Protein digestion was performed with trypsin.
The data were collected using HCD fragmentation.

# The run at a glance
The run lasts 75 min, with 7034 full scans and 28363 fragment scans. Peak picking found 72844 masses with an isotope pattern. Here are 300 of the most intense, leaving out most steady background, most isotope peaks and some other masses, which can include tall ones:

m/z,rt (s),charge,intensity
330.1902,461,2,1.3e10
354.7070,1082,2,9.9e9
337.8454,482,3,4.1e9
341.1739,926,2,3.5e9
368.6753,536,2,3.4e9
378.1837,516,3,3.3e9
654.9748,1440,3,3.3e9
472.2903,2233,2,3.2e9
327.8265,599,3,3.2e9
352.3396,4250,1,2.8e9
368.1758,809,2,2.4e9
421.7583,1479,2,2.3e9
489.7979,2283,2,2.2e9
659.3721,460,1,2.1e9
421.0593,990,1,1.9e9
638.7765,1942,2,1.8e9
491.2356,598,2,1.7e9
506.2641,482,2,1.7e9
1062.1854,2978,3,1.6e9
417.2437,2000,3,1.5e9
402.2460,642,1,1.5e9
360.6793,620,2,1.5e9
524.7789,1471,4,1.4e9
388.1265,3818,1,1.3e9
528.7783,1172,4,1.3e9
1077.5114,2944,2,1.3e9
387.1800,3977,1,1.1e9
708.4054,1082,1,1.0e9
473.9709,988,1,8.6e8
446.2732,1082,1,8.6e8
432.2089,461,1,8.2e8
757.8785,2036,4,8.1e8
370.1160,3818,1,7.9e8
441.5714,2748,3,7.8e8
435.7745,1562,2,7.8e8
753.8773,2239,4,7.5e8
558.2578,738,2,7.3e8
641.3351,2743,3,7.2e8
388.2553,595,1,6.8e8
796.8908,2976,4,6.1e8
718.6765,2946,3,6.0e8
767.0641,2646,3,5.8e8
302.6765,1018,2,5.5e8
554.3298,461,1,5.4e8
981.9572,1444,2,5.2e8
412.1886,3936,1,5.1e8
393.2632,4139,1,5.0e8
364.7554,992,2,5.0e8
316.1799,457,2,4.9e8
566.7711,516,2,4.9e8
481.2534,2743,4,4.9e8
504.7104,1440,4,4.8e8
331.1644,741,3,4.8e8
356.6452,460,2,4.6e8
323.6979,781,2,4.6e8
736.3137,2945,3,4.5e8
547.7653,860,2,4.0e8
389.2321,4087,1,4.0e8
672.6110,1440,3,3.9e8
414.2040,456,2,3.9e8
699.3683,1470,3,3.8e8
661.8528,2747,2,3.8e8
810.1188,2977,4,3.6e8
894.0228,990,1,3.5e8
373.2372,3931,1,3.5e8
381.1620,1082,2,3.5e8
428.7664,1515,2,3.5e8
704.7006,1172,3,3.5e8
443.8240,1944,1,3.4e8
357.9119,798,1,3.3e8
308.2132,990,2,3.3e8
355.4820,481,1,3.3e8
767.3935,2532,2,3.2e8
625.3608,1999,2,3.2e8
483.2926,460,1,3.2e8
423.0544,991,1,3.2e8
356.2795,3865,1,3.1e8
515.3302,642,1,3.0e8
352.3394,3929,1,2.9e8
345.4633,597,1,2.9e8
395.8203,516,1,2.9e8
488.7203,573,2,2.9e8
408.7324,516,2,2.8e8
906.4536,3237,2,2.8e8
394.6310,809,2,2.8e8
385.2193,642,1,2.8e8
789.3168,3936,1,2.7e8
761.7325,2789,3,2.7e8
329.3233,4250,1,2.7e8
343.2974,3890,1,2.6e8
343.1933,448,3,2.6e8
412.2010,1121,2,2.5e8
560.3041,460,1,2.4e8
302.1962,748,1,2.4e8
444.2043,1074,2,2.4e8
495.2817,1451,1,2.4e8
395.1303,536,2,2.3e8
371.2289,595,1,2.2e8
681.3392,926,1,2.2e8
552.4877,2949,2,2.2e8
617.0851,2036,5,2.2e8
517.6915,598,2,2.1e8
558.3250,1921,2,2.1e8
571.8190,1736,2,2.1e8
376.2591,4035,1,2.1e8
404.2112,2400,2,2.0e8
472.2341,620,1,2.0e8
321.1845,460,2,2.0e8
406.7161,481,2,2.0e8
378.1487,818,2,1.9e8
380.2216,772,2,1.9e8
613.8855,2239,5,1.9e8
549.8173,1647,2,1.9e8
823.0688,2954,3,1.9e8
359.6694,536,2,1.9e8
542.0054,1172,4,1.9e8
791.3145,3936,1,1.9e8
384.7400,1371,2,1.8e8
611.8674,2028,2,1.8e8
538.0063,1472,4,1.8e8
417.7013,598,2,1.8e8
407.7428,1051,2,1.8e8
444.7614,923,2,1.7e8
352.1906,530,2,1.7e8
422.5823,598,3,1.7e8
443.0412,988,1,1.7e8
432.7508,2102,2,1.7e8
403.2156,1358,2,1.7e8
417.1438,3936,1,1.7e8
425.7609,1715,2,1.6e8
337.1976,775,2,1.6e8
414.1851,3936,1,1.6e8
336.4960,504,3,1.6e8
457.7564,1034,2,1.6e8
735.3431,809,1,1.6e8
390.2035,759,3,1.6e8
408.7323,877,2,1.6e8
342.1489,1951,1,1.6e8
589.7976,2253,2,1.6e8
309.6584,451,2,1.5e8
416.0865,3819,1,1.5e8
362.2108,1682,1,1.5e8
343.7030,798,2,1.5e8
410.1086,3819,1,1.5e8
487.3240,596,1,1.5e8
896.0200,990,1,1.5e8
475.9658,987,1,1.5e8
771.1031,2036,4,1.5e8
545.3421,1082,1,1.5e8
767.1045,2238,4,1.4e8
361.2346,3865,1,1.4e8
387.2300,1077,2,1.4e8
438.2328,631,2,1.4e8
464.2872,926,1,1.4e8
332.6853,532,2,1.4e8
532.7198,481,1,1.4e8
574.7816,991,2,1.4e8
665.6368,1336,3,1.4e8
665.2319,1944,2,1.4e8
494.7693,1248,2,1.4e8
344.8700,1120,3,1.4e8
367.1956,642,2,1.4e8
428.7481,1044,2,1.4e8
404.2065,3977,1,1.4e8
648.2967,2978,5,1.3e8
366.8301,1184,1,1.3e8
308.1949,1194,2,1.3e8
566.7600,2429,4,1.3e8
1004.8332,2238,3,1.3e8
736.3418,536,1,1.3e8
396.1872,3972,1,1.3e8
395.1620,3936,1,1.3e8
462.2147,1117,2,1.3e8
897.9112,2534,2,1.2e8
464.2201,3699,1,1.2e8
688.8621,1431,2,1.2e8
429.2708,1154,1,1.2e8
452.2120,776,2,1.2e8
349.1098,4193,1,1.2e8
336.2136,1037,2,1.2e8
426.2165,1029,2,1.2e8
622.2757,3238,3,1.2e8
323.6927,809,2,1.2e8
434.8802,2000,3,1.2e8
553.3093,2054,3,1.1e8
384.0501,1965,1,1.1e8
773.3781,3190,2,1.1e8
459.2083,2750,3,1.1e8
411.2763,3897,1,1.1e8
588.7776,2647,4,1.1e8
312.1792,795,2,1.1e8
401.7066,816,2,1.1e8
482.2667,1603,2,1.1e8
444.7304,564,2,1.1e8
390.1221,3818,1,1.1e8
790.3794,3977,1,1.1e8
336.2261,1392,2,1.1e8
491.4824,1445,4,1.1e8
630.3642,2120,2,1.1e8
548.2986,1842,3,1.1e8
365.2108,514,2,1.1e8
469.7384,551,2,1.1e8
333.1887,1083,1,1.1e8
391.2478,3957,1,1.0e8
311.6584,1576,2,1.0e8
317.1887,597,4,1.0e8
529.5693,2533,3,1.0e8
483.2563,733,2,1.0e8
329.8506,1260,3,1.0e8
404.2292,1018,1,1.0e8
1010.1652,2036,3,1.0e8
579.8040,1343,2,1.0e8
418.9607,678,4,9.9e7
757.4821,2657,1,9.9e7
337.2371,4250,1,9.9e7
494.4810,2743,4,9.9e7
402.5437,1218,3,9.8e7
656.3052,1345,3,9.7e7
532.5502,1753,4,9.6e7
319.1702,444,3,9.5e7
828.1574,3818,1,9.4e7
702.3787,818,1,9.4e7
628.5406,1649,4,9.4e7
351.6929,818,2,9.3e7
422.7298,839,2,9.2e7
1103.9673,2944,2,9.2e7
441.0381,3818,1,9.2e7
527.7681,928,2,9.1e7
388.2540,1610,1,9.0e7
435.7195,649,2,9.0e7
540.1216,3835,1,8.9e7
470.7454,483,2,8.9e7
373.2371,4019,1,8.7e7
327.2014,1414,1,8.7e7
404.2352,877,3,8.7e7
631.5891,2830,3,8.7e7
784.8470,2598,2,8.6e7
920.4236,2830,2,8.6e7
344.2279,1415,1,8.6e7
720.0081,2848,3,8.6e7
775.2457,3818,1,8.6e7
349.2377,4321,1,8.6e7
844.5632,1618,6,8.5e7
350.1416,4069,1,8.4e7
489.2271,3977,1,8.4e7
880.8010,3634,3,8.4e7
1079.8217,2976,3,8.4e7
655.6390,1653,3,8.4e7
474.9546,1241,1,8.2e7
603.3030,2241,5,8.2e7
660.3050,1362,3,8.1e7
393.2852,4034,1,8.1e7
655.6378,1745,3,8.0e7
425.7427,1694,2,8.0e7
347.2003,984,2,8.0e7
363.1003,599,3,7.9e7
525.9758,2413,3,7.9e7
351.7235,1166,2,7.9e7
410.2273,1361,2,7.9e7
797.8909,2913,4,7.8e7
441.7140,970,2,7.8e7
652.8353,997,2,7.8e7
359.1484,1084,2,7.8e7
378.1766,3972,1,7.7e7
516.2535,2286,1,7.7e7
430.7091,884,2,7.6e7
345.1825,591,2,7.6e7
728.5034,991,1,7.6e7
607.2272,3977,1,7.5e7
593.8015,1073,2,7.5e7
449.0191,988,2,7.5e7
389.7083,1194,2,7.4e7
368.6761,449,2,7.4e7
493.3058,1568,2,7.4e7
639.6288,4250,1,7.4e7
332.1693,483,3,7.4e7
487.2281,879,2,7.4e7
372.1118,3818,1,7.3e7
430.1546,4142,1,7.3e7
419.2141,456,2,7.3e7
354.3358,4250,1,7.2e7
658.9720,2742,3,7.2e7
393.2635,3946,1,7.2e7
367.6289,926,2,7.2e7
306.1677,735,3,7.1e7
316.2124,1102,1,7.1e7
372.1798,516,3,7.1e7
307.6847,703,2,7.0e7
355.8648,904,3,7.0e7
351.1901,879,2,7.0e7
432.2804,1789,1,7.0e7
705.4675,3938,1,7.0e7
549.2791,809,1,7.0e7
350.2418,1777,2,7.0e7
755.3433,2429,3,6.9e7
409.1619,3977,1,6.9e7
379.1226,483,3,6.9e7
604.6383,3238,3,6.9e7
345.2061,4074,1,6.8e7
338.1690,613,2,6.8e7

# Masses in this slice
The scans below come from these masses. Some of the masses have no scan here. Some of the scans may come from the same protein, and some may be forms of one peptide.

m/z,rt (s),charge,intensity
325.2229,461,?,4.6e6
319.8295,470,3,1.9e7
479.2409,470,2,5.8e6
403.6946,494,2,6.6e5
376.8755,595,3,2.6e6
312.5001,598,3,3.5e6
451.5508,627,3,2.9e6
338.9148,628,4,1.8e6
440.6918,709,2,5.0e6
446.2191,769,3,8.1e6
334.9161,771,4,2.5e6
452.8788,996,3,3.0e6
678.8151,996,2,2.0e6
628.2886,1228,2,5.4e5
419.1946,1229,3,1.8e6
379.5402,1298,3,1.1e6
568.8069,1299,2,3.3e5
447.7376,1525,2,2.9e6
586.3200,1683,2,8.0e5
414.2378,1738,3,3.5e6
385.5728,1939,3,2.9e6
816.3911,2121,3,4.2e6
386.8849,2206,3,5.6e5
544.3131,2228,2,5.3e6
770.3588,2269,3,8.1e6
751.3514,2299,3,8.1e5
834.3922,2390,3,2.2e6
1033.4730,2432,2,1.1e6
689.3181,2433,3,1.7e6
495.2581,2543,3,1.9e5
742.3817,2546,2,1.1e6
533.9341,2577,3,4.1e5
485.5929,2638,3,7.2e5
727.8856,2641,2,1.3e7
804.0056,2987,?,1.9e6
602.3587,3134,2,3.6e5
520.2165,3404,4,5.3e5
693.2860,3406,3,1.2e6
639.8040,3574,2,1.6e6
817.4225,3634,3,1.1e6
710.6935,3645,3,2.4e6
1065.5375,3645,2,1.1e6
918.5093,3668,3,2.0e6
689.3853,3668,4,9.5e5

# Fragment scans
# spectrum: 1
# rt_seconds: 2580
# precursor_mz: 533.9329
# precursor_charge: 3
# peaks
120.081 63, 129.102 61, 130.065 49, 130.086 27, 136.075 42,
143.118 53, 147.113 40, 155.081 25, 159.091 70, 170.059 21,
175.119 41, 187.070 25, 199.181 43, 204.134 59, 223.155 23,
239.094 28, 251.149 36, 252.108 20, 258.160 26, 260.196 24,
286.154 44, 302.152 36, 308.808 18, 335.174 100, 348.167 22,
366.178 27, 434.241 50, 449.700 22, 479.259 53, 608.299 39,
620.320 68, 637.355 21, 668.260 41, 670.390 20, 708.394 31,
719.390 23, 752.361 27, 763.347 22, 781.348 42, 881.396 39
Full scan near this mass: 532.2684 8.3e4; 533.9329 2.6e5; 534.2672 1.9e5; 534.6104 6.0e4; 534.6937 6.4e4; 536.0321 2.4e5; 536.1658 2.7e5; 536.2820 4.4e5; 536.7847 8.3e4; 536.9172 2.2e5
Proposed peptide: HLDLDTGEVWVMGK (99%)
Peak labels:
147.11,y1
204.13,y2
335.17,y3
434.24,y4
620.32,y5
719.39,y6
251.15,b2
366.18,b3
479.26,b4
348.17,b6^2+
752.36,b7
881.40,b8
129.10,y1-H2O
130.09,y1-NH3
302.15,y5-NH3^2+
223.16,a2
187.07,internal-GE
258.16,internal-VW-CO
286.15,internal-VW
159.09,imm. W

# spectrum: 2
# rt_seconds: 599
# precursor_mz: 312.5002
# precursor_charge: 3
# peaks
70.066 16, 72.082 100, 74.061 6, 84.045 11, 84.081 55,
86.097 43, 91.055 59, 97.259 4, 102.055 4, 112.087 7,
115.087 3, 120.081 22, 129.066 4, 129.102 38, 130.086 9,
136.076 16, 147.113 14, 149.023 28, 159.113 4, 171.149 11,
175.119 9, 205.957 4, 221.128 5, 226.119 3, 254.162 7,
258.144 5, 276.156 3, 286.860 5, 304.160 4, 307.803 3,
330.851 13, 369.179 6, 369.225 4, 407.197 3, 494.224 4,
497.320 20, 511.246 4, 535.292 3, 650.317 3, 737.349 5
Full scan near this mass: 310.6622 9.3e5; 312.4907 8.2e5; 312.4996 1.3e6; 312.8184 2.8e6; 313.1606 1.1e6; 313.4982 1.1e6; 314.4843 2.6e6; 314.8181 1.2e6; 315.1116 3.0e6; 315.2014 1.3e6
Proposed peptide: VVSDKMEK (99%)
Peak labels:
147.11,y1
74.06,y1^2+
276.16,y2
407.20,y3
535.29,y4
650.32,y5
737.35,y6
369.18,y6^2+
129.10,y1-H2O
130.09,y1-NH3
258.14,y2-H2O
171.15,a2
72.08,imm. V
84.05,imm. E-H2O
84.08,imm. K-NH3
102.06,imm. E

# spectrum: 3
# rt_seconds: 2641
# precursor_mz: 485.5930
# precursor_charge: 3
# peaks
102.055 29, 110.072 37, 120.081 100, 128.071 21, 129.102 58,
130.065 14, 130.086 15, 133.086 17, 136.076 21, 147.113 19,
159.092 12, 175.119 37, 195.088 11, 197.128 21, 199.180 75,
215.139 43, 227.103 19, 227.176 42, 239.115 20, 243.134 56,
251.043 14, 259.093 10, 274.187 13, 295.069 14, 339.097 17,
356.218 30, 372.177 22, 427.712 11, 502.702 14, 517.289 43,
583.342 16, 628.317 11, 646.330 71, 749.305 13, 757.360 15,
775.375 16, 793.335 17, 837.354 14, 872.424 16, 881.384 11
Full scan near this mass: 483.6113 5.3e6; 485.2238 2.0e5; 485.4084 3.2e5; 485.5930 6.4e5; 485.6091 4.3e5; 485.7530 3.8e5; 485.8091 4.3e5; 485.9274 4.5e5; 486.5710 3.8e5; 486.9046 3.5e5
Proposed peptide: IIEINPEEGWVR (99%)
Peak labels:
175.12,y1
274.19,y2
517.29,y4
646.33,y5
775.38,y6
872.42,y7
227.18,b2
356.22,b3
583.34,b5
628.32,y5-H2O
757.36,y6-H2O
427.71,y7-H2O^2+
199.18,a2
102.06,imm. E
159.09,imm. W

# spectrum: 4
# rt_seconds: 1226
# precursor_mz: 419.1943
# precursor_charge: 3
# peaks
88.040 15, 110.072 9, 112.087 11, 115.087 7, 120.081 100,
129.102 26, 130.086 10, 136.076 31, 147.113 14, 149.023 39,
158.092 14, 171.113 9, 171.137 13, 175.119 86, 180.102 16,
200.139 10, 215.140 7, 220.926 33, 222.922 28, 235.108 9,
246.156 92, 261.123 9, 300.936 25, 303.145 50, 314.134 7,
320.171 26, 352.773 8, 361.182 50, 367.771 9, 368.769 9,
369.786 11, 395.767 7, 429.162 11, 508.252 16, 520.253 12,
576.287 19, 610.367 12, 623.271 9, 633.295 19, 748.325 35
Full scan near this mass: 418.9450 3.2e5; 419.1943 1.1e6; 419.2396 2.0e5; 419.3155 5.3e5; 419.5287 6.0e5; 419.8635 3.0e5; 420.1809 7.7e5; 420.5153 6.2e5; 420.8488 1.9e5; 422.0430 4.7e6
Proposed peptide: YRPTDDFDAR (99%)
Peak labels:
175.12,y1
246.16,y2
361.18,y3
508.25,y4
623.27,y5
320.17,b2
633.30,b5
748.33,b6
158.09,y1-NH3
303.15,b2-NH3
314.13,internal-PTD
429.16,internal-PTDD
88.04,imm. D
112.09,imm. R-NH3
120.08,imm. F
136.08,imm. Y

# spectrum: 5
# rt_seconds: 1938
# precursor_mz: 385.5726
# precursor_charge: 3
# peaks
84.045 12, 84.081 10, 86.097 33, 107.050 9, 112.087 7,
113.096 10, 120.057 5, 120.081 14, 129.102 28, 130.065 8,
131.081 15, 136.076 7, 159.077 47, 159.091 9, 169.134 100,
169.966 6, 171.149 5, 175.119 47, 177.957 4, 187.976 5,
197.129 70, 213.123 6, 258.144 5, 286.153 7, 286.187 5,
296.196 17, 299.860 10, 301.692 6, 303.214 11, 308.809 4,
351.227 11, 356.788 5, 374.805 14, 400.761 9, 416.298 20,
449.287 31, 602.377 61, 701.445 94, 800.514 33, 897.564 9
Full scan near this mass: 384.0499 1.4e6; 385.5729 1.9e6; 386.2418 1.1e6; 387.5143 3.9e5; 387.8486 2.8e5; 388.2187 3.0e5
Proposed peptide: none found

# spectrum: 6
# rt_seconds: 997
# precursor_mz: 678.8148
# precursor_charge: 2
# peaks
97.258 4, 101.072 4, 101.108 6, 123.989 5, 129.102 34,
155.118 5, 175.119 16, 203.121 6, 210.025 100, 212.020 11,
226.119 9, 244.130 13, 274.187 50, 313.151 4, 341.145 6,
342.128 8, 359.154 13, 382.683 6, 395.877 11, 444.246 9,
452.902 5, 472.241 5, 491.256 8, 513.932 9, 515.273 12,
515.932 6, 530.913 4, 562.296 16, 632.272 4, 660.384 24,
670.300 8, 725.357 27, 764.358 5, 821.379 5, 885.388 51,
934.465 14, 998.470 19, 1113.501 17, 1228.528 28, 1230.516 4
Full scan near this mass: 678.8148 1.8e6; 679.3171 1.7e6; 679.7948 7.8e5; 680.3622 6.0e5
Proposed peptide: KDDIC(cam)YATTNR (99%)
Peak labels:
175.12,y1
491.26,y4
562.30,y5
725.36,y6
885.39,y7
998.47,y8
1113.50,y9
1228.53,y10
244.13,b2
359.15,b3
472.24,b4
632.27,b5
226.12,b2-H2O
341.15,b3-H2O
342.13,b3-NH3
101.11,a1
444.25,a4
670.30,precursor-NH3^2+

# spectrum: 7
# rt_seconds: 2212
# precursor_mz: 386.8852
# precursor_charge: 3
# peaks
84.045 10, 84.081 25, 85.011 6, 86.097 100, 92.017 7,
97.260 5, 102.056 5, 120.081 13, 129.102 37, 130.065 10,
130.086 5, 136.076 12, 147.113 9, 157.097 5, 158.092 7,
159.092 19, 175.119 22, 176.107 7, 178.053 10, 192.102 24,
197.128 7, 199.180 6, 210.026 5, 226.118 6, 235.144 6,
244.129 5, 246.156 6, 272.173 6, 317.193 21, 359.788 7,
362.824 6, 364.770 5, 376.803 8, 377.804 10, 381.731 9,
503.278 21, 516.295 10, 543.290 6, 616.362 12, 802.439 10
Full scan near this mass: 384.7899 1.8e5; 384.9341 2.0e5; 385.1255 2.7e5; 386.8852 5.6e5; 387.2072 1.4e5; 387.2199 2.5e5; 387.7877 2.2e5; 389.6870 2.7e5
Proposed peptide: LDKWLWAAR (99%)
Peak labels:
175.12,y1
246.16,y2
317.19,y3
503.28,y4
616.36,y5
802.44,y6
543.29,b4
158.09,y1-NH3
244.13,internal-DK
84.08,imm. K-NH3
86.10,imm. L/I
159.09,imm. W

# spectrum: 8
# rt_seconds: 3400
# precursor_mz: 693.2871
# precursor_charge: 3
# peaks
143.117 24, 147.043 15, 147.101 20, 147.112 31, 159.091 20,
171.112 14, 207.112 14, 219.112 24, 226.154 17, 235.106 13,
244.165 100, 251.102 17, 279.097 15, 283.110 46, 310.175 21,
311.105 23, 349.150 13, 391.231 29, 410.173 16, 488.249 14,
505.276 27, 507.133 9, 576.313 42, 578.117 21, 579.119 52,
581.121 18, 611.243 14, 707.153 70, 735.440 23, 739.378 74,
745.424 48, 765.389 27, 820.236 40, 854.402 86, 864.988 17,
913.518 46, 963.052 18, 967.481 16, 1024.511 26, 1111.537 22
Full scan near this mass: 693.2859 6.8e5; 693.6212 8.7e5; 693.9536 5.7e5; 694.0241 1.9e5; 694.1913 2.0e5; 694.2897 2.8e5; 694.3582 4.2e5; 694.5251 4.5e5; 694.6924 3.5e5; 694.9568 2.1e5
Proposed peptide: M(ox)YVDEIFSGLDYANFPK + an iron(III) ion in place of three protons (+52.911 Da) (site open) (90%)
Peak labels:
147.11,y1
244.17,y2
391.23,y3
505.28,y4
576.31,y5
739.38,y6
854.40,y7
967.48,y8
1024.51,y9
1111.54,y10
311.11,b2
410.17,b3
578.12,b4
707.15,b5
820.24,b6
226.15,y2-H2O
488.25,y4-NH3
283.11,a2
143.12,internal-GL-CO
171.11,internal-GL
207.11,internal-FS-CO
235.11,internal-FS
251.10,internal-DY-CO
279.10,internal-DY
349.15,internal-YAN

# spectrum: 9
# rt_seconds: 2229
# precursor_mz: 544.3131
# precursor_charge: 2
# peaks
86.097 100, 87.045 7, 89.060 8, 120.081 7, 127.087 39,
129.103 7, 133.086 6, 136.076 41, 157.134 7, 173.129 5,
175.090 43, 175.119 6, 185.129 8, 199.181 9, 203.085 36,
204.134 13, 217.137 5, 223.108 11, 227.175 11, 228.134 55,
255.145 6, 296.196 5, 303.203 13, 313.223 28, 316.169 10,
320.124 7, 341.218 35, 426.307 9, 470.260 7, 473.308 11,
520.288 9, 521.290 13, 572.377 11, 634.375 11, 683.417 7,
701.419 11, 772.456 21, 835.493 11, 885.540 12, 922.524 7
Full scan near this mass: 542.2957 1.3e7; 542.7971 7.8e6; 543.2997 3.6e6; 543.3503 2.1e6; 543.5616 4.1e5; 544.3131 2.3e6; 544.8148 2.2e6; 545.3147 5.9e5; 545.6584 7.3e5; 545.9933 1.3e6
Proposed peptide: AMLAEVGLVGK (99%)
Peak labels:
204.13,y2
303.20,y3
473.31,y5
572.38,y6
701.42,y7
772.46,y8
885.54,y9
203.09,b2
316.17,b3
129.10,y1-H2O
175.09,a2
157.13,internal-LA-CO
185.13,internal-LA
86.10,imm. L/I

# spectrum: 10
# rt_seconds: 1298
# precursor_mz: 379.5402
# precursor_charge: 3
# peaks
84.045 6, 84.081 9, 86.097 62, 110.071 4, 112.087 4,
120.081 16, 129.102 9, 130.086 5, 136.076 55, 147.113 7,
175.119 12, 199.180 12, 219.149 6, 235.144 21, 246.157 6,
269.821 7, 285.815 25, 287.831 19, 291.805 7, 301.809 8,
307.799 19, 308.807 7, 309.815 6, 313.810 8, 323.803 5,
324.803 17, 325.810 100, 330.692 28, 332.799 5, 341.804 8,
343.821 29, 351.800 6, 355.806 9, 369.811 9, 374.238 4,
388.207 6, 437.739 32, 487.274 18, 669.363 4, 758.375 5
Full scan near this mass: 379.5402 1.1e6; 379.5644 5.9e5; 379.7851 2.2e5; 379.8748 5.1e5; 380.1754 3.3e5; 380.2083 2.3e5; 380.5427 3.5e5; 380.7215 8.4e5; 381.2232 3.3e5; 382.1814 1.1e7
Proposed peptide: YVVDSLRER (99%)
Peak labels:
175.12,y1
330.69,y5^2+
388.21,y6^2+
437.74,y7^2+
487.27,y8^2+
758.38,y6-NH3
235.14,a2
84.05,imm. E-H2O
86.10,imm. L/I
112.09,imm. R-NH3
136.08,imm. Y

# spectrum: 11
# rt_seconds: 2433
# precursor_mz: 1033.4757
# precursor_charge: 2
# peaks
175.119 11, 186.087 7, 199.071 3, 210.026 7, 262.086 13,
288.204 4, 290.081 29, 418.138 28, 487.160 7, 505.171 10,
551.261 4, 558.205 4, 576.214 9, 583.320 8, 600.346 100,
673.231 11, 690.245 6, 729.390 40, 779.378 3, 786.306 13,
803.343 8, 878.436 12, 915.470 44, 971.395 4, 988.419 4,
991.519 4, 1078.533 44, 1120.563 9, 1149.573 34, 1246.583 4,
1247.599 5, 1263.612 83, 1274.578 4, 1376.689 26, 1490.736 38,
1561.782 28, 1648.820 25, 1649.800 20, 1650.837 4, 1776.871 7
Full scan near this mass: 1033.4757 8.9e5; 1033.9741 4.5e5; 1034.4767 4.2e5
Proposed peptide: C(cam)EQSANLNAYWEPNTLR (99%)
Peak labels:
175.12,y1
288.20,y2
600.35,y5
729.39,y6
915.47,y7
1078.53,y8
1149.57,y9
1263.61,y10
1376.69,y11
1490.74,y12
1561.78,y13
1648.82,y14
1776.87,y15
290.08,b2
418.14,b3
505.17,b4
576.21,b5
690.25,b6
803.34,b7
988.42,b9
583.32,y5-NH3
1246.58,y10-NH3
487.16,b4-H2O
558.21,b5-H2O
673.23,b6-NH3
786.31,b7-NH3
971.40,b9-NH3
262.09,a2
186.09,internal-AN

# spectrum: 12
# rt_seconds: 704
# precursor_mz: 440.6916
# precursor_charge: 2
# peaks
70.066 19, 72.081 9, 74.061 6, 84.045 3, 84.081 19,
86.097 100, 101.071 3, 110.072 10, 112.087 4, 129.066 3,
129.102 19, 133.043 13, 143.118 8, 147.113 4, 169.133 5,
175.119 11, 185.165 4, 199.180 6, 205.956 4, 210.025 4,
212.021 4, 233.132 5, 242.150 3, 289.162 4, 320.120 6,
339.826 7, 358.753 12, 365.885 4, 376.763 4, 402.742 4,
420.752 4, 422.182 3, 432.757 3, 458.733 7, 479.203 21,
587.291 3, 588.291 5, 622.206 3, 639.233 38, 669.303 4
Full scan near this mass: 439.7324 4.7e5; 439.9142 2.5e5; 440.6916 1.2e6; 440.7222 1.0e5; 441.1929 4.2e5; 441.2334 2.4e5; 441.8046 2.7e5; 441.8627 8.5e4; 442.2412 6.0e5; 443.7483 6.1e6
Proposed peptide: AGIC(cam)GSC(cam)R (99%)
Peak labels:
175.12,y1
422.18,y3
479.20,y4
639.23,y5
320.12,y5^2+
129.07,b2
242.15,b3
622.21,y5-NH3
101.07,a2
86.10,imm. L/I
112.09,imm. R-NH3
133.04,imm. C(cam)

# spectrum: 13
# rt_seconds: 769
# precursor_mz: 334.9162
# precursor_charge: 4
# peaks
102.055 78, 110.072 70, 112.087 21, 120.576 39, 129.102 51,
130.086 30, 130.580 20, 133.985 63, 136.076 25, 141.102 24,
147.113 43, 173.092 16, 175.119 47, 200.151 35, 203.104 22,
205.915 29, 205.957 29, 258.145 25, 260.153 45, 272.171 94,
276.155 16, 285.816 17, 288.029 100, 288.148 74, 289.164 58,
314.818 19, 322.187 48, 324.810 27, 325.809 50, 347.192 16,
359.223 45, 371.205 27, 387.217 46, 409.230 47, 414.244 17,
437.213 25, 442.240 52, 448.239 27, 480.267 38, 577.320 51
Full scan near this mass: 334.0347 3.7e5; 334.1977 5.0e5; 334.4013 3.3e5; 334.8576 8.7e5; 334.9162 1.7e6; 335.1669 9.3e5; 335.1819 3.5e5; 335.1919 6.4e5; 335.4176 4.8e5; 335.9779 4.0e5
Proposed peptide: RMVEEDPAHPR (99%)
Peak labels:
175.12,y1
272.17,y2
409.23,y3
480.27,y4
577.32,y5
289.16,y5^2+
288.15,b2
387.22,b3
260.15,a2
359.22,a3
102.06,imm. E
110.07,imm. H
112.09,imm. R-NH3

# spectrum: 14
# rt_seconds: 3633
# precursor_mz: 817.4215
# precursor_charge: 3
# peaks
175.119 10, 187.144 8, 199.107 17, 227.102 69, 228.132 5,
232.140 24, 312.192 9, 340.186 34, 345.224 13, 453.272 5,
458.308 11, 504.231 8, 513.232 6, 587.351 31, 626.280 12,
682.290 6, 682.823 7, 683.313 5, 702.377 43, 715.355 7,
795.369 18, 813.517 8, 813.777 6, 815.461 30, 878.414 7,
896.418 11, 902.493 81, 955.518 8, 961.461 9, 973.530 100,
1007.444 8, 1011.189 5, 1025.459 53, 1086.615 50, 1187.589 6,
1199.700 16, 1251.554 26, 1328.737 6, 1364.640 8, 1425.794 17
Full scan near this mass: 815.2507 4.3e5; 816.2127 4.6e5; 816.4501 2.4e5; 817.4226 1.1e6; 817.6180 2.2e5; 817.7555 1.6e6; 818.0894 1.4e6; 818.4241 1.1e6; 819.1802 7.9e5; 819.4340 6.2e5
Proposed peptide: M(diox)FKENITEPEILASLDELIGR (80%)
Peak labels:
175.12,y1
232.14,y2
345.22,y3
458.31,y4
587.35,y5
702.38,y6
815.46,y7
902.49,y8
973.53,y9
1086.62,y10
1199.70,y11
1328.74,y12
1425.79,y13
682.29,b5
795.37,b6
896.42,b7
1025.46,b8
513.23,b8^2+
1251.55,b10
626.28,b10^2+
1364.64,b11
682.82,b11^2+
955.52,y9-H2O
878.41,b7-H2O
1007.44,b8-H2O
504.23,b8-H2O^2+
199.11,internal-EP-CO
227.10,internal-EP
228.13,internal-NI
340.19,internal-PEI
453.27,internal-PEIL

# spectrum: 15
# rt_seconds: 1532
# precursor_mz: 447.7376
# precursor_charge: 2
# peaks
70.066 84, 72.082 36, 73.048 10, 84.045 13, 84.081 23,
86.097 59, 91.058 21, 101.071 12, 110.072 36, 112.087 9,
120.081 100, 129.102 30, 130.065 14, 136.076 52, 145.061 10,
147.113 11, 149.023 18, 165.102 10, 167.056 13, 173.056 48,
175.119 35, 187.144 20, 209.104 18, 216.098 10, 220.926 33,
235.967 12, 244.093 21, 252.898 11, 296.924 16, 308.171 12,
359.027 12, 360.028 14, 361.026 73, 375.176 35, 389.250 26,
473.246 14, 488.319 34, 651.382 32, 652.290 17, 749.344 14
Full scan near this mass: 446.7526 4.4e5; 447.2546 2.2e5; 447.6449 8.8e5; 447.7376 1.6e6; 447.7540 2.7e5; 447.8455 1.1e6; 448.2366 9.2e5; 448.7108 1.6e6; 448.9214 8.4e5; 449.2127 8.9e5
Proposed peptide: DGAYVTLR (99%)
Peak labels:
175.12,y1
389.25,y3
488.32,y4
651.38,y5
173.06,b2
244.09,b3
145.06,a2
216.10,a3
72.08,imm. V
86.10,imm. L/I
112.09,imm. R-NH3
136.08,imm. Y

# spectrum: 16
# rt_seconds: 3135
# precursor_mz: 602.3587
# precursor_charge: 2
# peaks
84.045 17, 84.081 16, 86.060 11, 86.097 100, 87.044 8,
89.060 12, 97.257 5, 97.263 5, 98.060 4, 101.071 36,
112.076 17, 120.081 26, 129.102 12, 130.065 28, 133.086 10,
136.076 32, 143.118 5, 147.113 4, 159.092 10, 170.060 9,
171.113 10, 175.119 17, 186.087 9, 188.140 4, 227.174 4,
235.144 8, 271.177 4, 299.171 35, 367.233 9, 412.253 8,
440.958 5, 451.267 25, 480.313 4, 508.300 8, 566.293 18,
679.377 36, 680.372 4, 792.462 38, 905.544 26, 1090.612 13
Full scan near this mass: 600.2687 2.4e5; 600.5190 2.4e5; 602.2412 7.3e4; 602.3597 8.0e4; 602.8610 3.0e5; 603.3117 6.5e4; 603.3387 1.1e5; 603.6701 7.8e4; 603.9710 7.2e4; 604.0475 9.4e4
Proposed peptide: LGQLLIDYLR (99%)
Peak labels:
175.12,y1
451.27,y3
566.29,y4
679.38,y5
792.46,y6
905.54,y7
171.11,b2
299.17,b3
412.25,b4
508.30,y8-H2O^2+
143.12,a2
271.18,a3
186.09,internal-GQ
227.17,internal-LL
84.05,imm. Q-NH3
86.10,imm. L/I
101.07,imm. Q
136.08,imm. Y

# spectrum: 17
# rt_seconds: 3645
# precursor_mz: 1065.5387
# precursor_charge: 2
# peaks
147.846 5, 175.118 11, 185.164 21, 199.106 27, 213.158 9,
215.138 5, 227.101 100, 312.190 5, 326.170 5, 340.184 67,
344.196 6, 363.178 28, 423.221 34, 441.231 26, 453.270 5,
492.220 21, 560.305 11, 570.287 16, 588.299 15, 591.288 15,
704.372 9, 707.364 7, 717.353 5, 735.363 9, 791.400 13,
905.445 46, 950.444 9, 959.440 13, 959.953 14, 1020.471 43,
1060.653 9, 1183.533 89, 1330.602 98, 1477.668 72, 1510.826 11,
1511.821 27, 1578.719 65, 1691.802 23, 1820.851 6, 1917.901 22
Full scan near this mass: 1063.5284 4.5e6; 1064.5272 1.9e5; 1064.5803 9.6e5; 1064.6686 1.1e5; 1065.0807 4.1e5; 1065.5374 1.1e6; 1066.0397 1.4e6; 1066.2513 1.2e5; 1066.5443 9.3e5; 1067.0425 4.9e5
Proposed peptide: IVPELTFFYDNSLVEGMR (90%)
Peak labels:
175.12,y1
363.18,y3
492.22,y4
591.29,y5
704.37,y6
791.40,y7
905.45,y8
1020.47,y9
1183.53,y10
1330.60,y11
1477.67,y12
1578.72,y13
1691.80,y14
1820.85,y15
1917.90,y16
213.16,b2
950.44,y16-H2O^2+
185.16,a2
199.11,internal-PE-CO
215.14,internal-LT
227.10,internal-PE
326.17,internal-VPE
340.18,internal-PEL
441.23,internal-PELT
588.30,internal-PELTF
735.36,internal-PELTFF

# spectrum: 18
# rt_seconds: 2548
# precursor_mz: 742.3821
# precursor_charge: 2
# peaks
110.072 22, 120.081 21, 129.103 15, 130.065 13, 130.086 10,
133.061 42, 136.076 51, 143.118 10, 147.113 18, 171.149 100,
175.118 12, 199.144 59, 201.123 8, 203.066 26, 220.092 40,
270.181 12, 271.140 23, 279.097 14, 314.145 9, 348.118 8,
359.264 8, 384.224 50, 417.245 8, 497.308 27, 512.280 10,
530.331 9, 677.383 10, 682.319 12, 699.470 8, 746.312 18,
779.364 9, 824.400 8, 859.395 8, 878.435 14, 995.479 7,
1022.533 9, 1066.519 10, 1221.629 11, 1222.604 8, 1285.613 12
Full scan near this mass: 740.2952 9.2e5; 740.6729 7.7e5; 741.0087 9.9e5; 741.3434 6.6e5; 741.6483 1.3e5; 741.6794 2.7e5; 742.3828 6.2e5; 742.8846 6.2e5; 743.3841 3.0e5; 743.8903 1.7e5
Proposed peptide: VVANQIIHM(ox)LESN (99%)
Peak labels:
133.06,y1
220.09,y2
746.31,y6
859.40,y7
1285.61,y11
199.14,b2
270.18,b3
384.22,b4
512.28,b5
203.07,y2-NH3
682.32,y6-CH4SO
171.15,a2
314.15,internal-ANQ
110.07,imm. H

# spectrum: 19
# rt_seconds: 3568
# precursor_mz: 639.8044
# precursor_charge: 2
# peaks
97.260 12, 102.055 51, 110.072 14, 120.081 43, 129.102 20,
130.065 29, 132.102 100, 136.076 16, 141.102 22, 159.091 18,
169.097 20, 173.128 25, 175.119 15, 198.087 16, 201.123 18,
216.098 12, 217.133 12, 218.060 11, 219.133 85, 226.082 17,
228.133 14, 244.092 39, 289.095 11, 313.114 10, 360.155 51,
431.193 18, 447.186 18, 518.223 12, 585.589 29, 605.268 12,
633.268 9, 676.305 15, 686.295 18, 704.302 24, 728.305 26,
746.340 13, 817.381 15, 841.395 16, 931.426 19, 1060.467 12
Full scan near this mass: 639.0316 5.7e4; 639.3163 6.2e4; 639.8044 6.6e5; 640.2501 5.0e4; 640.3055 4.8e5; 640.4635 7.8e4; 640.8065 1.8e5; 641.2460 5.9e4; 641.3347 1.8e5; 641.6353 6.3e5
Proposed peptide: APFDSWLNESL (99%)
Peak labels:
132.10,y1
219.13,y2
169.10,b2
431.19,b4
518.22,b5
704.30,b6
817.38,b7
931.43,b8
1060.47,b9
201.12,y2-H2O
686.30,b6-H2O
141.10,a2
676.31,a6
216.10,internal-NE-CO
226.08,internal-NE-H2O
228.13,internal-LN
244.09,internal-NE
360.16,internal-PFD
447.19,internal-PFDS
633.27,internal-PFDSW
102.06,imm. E
120.08,imm. F
159.09,imm. W

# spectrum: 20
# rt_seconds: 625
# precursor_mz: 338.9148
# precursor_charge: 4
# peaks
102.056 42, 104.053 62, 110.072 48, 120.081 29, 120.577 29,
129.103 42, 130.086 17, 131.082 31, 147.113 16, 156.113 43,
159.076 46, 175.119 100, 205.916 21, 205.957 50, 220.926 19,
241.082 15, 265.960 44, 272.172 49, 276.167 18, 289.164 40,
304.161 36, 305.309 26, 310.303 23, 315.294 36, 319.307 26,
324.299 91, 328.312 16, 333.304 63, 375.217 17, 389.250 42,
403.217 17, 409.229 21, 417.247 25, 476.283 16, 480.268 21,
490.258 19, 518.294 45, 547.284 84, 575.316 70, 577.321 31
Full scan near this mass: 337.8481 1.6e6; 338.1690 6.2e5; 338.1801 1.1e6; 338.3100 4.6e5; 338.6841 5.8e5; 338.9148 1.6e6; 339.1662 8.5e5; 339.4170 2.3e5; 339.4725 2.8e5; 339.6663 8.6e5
Relative to scan 13, this peptide measures about 15.99 Da heavier. The peaks in common include scan 13's y1, y2, y3, y4, y5 and y5^2+.
Proposed peptide: RM(ox)VEEDPAHPR (99%)
Peak labels:
175.12,y1
272.17,y2
409.23,y3
480.27,y4
577.32,y5
289.16,y5^2+
375.22,a3
102.06,imm. E
104.05,imm. M
110.07,imm. H

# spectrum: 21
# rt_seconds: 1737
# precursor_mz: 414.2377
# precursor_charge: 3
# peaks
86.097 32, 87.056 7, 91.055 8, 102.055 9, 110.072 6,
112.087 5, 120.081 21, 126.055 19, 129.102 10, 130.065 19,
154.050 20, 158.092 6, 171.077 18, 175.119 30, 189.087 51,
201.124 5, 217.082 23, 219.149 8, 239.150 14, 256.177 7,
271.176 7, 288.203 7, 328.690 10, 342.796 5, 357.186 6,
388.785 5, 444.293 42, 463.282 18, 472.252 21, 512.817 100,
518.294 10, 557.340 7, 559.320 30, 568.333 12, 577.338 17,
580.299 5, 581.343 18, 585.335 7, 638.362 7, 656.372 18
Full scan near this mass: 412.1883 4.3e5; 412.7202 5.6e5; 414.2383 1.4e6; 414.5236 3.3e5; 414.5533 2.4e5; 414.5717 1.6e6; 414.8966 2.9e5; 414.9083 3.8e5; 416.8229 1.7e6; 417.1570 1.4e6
Proposed peptide: SEVRLPN(deam)GVLR (99%)
Peak labels:
175.12,y1
288.20,y2
444.29,y4
559.32,y5
656.37,y6
328.69,y6^2+
463.28,y8^2+
512.82,y9^2+
577.34,y10^2+
217.08,b2
472.25,b4
585.34,b5
158.09,y1-NH3
271.18,y2-NH3
568.33,y10-H2O^2+
189.09,a2
557.34,a5
256.18,internal-VR
86.10,imm. L/I
102.06,imm. E
112.09,imm. R-NH3

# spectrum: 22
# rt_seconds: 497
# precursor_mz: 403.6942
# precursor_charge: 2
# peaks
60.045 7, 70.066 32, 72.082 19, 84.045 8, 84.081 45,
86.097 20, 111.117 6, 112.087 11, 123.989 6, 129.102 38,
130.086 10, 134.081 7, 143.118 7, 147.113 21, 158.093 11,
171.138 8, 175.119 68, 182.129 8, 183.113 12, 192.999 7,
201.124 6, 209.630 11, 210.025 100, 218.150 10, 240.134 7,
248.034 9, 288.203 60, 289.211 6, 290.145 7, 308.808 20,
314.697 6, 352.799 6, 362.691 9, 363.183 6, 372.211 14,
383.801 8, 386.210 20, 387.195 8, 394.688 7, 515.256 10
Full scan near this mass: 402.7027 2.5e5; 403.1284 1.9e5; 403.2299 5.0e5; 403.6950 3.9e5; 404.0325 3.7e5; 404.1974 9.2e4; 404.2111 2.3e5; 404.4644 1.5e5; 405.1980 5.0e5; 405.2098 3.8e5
Proposed peptide: QVDM(ox)AAR (60%)
Peak labels:
175.12,y1
158.09,y1-NH3
515.26,y5-CH4SO
394.69,precursor-H2O^2+
72.08,imm. V
84.05,imm. Q-NH3
112.09,imm. R-NH3

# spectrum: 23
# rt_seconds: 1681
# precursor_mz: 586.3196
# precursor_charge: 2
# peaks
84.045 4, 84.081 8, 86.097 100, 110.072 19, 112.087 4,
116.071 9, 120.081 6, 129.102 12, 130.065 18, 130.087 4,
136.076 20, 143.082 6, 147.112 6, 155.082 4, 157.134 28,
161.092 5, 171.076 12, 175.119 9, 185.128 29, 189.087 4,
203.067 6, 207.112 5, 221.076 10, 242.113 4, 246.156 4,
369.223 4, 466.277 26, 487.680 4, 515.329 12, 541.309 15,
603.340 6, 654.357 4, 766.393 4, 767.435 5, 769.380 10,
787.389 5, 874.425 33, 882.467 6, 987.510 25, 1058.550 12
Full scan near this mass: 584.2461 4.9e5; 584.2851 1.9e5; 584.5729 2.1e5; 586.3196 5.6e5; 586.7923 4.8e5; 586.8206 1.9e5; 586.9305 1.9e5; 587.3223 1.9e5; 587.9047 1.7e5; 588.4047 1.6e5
Proposed peptide: IAISERPALN(deam)S (98%)
Peak labels:
221.08,y2
787.39,y7
874.43,y8
987.51,y9
1058.55,y10
185.13,b2
767.44,b7
203.07,y2-H2O
769.38,y7-H2O
157.13,a2
84.05,imm. E-H2O
86.10,imm. L/I
112.09,imm. R-NH3

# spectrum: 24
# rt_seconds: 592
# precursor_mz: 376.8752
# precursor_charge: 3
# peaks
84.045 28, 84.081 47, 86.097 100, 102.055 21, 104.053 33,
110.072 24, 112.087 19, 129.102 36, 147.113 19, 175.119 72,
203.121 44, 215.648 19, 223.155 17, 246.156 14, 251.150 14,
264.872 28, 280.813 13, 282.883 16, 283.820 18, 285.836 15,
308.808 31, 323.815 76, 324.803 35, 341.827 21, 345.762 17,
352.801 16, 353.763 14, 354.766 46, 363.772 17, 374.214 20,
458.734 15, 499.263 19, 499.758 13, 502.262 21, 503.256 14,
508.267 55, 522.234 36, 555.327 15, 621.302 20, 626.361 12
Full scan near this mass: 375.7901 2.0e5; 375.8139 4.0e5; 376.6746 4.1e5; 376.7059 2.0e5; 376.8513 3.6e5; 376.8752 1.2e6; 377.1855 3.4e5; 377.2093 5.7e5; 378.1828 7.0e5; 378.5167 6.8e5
Proposed peptide: IVRGEAEQAR (99%)
Peak labels:
175.12,y1
246.16,y2
374.21,y3
503.26,y4
458.73,y8^2+
508.27,y9^2+
555.33,b5
626.36,b6
499.26,y9-H2O^2+
499.76,y9-NH3^2+
84.05,imm. E-H2O
86.10,imm. L/I
102.06,imm. E
112.09,imm. R-NH3

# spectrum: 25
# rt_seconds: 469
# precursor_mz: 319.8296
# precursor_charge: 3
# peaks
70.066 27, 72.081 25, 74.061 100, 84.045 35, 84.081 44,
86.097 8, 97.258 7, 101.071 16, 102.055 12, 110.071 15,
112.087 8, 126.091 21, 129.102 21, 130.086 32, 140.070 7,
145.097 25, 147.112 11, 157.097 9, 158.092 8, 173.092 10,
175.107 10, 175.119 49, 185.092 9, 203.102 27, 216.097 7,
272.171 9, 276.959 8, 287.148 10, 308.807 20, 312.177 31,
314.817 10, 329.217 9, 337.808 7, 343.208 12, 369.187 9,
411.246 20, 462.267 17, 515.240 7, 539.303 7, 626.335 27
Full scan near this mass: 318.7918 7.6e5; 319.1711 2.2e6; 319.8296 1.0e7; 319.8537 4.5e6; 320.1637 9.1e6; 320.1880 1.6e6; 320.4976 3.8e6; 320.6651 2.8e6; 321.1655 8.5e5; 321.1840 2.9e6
Proposed peptide: TTESQVHR (99%)
Peak labels:
175.12,y1
312.18,y2
411.25,y3
539.30,y4
626.34,y5
203.10,b2
158.09,y1-NH3
369.19,y6-H2O^2+
185.09,b2-H2O
74.06,a1
175.11,a2
216.10,internal-SQ
72.08,imm. V
84.05,imm. E-H2O
101.07,imm. Q
102.06,imm. E
110.07,imm. H
112.09,imm. R-NH3

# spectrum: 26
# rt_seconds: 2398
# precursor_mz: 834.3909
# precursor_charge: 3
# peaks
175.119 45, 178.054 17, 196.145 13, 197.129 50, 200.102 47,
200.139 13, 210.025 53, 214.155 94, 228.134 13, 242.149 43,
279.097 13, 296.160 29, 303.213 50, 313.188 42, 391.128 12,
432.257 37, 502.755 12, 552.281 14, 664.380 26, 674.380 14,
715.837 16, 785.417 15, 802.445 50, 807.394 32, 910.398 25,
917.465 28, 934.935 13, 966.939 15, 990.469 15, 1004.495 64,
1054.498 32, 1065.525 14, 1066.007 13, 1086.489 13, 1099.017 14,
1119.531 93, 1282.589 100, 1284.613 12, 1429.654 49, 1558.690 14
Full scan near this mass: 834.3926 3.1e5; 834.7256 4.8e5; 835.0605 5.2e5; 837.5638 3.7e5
Proposed peptide: QLAQQLNM(ox)EFYDSDQEIEKR (99%)
Peak labels:
175.12,y1
303.21,y2
432.26,y3
674.38,y5
802.45,y6
917.47,y7
1004.50,y8
502.76,y8^2+
1119.53,y9
1282.59,y10
1429.65,y11
1558.69,y12
910.40,y14^2+
966.94,y15^2+
242.15,b2
313.19,b3
785.42,y6-NH3
934.94,y15-CH4SO^2+
1086.49,y17-NH3^2+
296.16,b3-NH3
552.28,b5-NH3
664.38,b6-H2O
1054.50,b9-H2O
214.16,a2
200.10,internal-AQ
200.14,internal-LN-CO
228.13,internal-LN
279.10,internal-YD
391.13,internal-NM(ox)E

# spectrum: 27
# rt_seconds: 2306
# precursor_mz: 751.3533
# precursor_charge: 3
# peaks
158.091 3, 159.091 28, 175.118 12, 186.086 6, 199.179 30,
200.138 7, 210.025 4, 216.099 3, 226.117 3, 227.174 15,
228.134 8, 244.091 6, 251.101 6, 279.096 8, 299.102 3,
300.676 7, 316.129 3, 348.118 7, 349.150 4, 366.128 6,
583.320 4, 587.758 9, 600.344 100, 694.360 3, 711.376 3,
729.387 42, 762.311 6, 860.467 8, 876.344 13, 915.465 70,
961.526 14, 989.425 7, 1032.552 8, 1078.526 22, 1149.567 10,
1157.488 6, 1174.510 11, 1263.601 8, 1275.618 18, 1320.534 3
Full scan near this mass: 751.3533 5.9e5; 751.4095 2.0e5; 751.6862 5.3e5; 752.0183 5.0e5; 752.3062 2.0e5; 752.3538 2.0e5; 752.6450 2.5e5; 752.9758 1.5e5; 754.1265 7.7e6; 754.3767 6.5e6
Against scan 11, the neutral mass is about 186.10 Da heavier. Recurring here: that scan's y1, y5, y6, y7, y8, y9 and y10. Moved by the same mass: scan 11's b5 to 762.31 (b7 here), b6 to 876.34 (b8 here), b7 to 989.43 (b9 here), b9 to 1174.51 (b11 here).
Proposed peptide: DKCEQSANLNAYWEPNTLR (99%)
Peak labels:
175.12,y1
600.34,y5
300.68,y5^2+
729.39,y6
915.47,y7
1078.53,y8
1149.57,y9
1263.60,y10
762.31,b7
876.34,b8
989.43,b9
1174.51,b11
587.76,b11^2+
158.09,y1-NH3
583.32,y5-NH3
711.38,y6-H2O
226.12,b2-H2O
1157.49,b11-NH3
1320.53,b12-NH3
186.09,internal-AN
200.14,internal-NL-CO
216.10,internal-QS
228.13,internal-NL
316.13,internal-WE
349.15,internal-NAY
159.09,imm. W

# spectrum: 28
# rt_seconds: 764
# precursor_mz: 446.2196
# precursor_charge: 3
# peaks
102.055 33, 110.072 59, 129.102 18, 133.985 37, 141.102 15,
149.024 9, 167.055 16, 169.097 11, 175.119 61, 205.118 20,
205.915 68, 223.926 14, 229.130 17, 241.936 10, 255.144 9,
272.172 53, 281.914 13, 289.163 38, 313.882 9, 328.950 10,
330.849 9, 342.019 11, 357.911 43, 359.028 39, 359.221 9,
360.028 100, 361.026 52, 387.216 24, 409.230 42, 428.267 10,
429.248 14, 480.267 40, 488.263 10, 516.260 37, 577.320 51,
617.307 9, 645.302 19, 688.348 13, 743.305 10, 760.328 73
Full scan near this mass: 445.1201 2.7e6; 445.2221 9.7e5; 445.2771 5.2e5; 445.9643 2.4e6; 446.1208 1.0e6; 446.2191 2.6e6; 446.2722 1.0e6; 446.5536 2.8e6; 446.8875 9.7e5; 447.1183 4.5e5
Same neutral mass as scan 13, at another charge and at about the same time. Shared peaks include that scan's b3, y1, y2, y3, y4, y5 and y5^2+.
Proposed peptide: RMVEEDPAHPR (99%)
Peak labels:
175.12,y1
272.17,y2
409.23,y3
205.12,y3^2+
480.27,y4
577.32,y5
289.16,y5^2+
387.22,b3
516.26,b4
645.30,b5
760.33,b6
255.14,y2-NH3
743.31,b6-NH3
359.22,a3
488.26,a4
617.31,a5
141.10,internal-PA-CO
169.10,internal-PA
102.06,imm. E
110.07,imm. H

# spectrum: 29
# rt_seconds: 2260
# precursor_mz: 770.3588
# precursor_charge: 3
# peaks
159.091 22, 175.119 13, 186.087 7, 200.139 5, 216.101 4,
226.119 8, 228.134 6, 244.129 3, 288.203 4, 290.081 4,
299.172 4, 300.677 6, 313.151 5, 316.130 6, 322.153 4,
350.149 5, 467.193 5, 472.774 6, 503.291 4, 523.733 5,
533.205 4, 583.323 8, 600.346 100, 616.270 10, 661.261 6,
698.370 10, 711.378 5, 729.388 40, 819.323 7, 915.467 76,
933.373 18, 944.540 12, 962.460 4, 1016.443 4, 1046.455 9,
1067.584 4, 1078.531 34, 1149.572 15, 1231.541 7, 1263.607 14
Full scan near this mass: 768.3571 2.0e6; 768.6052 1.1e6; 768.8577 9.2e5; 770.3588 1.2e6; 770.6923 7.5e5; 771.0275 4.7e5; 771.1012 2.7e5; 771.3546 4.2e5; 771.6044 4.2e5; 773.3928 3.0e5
Relative to scan 27, the neutral mass is about 57.02 Da heavier. Shared peaks include that scan's y1, y5, y5^2+, y6, y7, y8, y9 and y10. Moved by the same mass, divided by the ion's charge: that scan's b7 to 819.32, b8 to 933.37, b9 to 1046.46, b11 to 1231.54, b11^2+ to 616.27.
Proposed peptide: DKC(cam)EQSANLNAYWEPNTLR (99%)
Peak labels:
175.12,y1
288.20,y2
503.29,y4
600.35,y5
300.68,y5^2+
729.39,y6
915.47,y7
1078.53,y8
1149.57,y9
1263.61,y10
244.13,b2
533.21,b4
661.26,b5
819.32,b7
933.37,b8
467.19,b8^2+
1046.46,b9
523.73,b9^2+
1231.54,b11
616.27,b11^2+
583.32,y5-NH3
711.38,y6-H2O
226.12,b2-H2O
186.09,internal-AN
200.14,internal-NL-CO
228.13,internal-NL
290.08,internal-C(cam)E
299.17,internal-ANL
313.15,internal-PNT
316.13,internal-WE
322.15,internal-YW-CO
350.15,internal-YW
159.09,imm. W

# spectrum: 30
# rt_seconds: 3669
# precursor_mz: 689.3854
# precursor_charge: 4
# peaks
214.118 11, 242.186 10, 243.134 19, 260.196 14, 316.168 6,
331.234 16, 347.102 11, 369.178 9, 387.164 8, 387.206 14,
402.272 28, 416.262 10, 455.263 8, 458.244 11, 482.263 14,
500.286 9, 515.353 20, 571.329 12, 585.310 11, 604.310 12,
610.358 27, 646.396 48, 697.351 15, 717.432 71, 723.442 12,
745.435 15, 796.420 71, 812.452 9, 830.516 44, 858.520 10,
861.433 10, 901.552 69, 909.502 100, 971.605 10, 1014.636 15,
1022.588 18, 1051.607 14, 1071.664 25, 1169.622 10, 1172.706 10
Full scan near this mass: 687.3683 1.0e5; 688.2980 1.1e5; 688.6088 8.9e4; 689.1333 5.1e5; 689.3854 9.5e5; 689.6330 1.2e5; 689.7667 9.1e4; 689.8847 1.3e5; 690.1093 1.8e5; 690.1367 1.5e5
Proposed peptide: GEIKPGDVLIEATSGNTGIALAMIAALK isolated at M+1 (98%)
Peak labels:
260.20,y2
331.23,y3
402.27,y4
515.35,y5
646.40,y6
717.43,y7
830.52,y8
901.55,y9
1014.64,y10
1071.66,y11
1172.71,y12
697.35,b7
796.42,b8
909.50,b9
1022.59,b10
242.19,y2-H2O
861.43,b18-H2O^2+
243.13,internal-EI
316.17,internal-LAM
369.18,internal-PGDV
387.21,internal-ALAM
482.26,internal-PGDVL

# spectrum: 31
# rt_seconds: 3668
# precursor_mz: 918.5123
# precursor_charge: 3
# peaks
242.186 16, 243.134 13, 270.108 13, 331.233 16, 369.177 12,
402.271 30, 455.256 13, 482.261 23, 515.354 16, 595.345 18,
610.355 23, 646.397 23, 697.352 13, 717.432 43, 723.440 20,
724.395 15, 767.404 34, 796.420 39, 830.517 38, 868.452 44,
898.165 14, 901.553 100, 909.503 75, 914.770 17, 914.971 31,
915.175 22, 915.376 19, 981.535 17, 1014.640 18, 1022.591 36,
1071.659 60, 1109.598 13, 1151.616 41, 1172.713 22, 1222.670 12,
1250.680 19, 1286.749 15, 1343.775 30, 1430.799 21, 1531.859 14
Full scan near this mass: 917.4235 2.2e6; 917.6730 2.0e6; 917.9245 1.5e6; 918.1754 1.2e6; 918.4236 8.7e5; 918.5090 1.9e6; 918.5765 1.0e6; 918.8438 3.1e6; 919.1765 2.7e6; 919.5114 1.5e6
Proposed peptide: GEIKPGDVLIEATSGNTGIALAMIAALK (99%)
Peak labels:
331.23,y3
402.27,y4
515.35,y5
646.40,y6
717.43,y7
830.52,y8
901.55,y9
1014.64,y10
1071.66,y11
1172.71,y12
1286.75,y13
1343.78,y14
1430.80,y15
1531.86,y16
697.35,b7
796.42,b8
909.50,b9
455.26,b9^2+
1022.59,b10
1222.67,b12
242.19,y2-H2O
243.13,internal-EI
270.11,internal-PGD
369.18,internal-PGDV
482.26,internal-PGDVL
595.35,internal-PGDVLI

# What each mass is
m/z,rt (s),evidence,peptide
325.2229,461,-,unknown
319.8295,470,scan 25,TTESQVHR
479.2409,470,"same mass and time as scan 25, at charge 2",TTESQVHR
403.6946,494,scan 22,QVDM(ox)AAR (uncertain)
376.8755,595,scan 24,IVRGEAEQAR
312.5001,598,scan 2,VVSDKMEK
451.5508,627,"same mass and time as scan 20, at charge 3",RM(ox)VEEDPAHPR
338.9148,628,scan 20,RM(ox)VEEDPAHPR
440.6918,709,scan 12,AGIC(cam)GSC(cam)R
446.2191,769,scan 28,RMVEEDPAHPR
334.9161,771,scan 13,RMVEEDPAHPR
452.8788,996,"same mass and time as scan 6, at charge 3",KDDIC(cam)YATTNR
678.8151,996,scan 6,KDDIC(cam)YATTNR
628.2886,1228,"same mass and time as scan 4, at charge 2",YRPTDDFDAR
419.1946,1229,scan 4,YRPTDDFDAR
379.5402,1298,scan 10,YVVDSLRER
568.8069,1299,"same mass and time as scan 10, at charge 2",YVVDSLRER
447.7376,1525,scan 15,DGAYVTLR
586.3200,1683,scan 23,IAISERPALN(deam)S
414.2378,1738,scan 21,SEVRLPN(deam)GVLR
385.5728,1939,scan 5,unknown
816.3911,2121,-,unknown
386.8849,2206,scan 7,LDKWLWAAR
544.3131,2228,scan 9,AMLAEVGLVGK
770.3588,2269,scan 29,DKC(cam)EQSANLNAYWEPNTLR
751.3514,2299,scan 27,DKCEQSANLNAYWEPNTLR
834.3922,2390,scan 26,QLAQQLNM(ox)EFYDSDQEIEKR
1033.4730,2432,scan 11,C(cam)EQSANLNAYWEPNTLR
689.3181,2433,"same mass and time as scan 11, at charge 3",C(cam)EQSANLNAYWEPNTLR
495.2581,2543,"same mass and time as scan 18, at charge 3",VVANQIIHM(ox)LESN
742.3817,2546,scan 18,VVANQIIHM(ox)LESN
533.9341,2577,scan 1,HLDLDTGEVWVMGK
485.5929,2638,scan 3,IIEINPEEGWVR
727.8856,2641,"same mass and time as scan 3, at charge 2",IIEINPEEGWVR
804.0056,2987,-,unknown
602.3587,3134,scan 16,LGQLLIDYLR
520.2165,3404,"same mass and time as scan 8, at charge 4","M(ox)YVDEIFSGLDYANFPK plus an iron(III) ion in place of three protons (+52.911 Da), site not determined"
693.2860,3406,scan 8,"M(ox)YVDEIFSGLDYANFPK and an iron(III) ion in place of three protons (+52.911 Da), position not fixed by the fragments"
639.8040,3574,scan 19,APFDSWLNESL
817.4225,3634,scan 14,M(diox)FKENITEPEILASLDELIGR (uncertain)
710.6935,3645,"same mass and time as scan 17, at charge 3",IVPELTFFYDNSLVEGMR
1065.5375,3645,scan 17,IVPELTFFYDNSLVEGMR
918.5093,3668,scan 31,GEIKPGDVLIEATSGNTGIALAMIAALK
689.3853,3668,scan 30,GEIKPGDVLIEATSGNTGIALAMIAALK isolated at M+1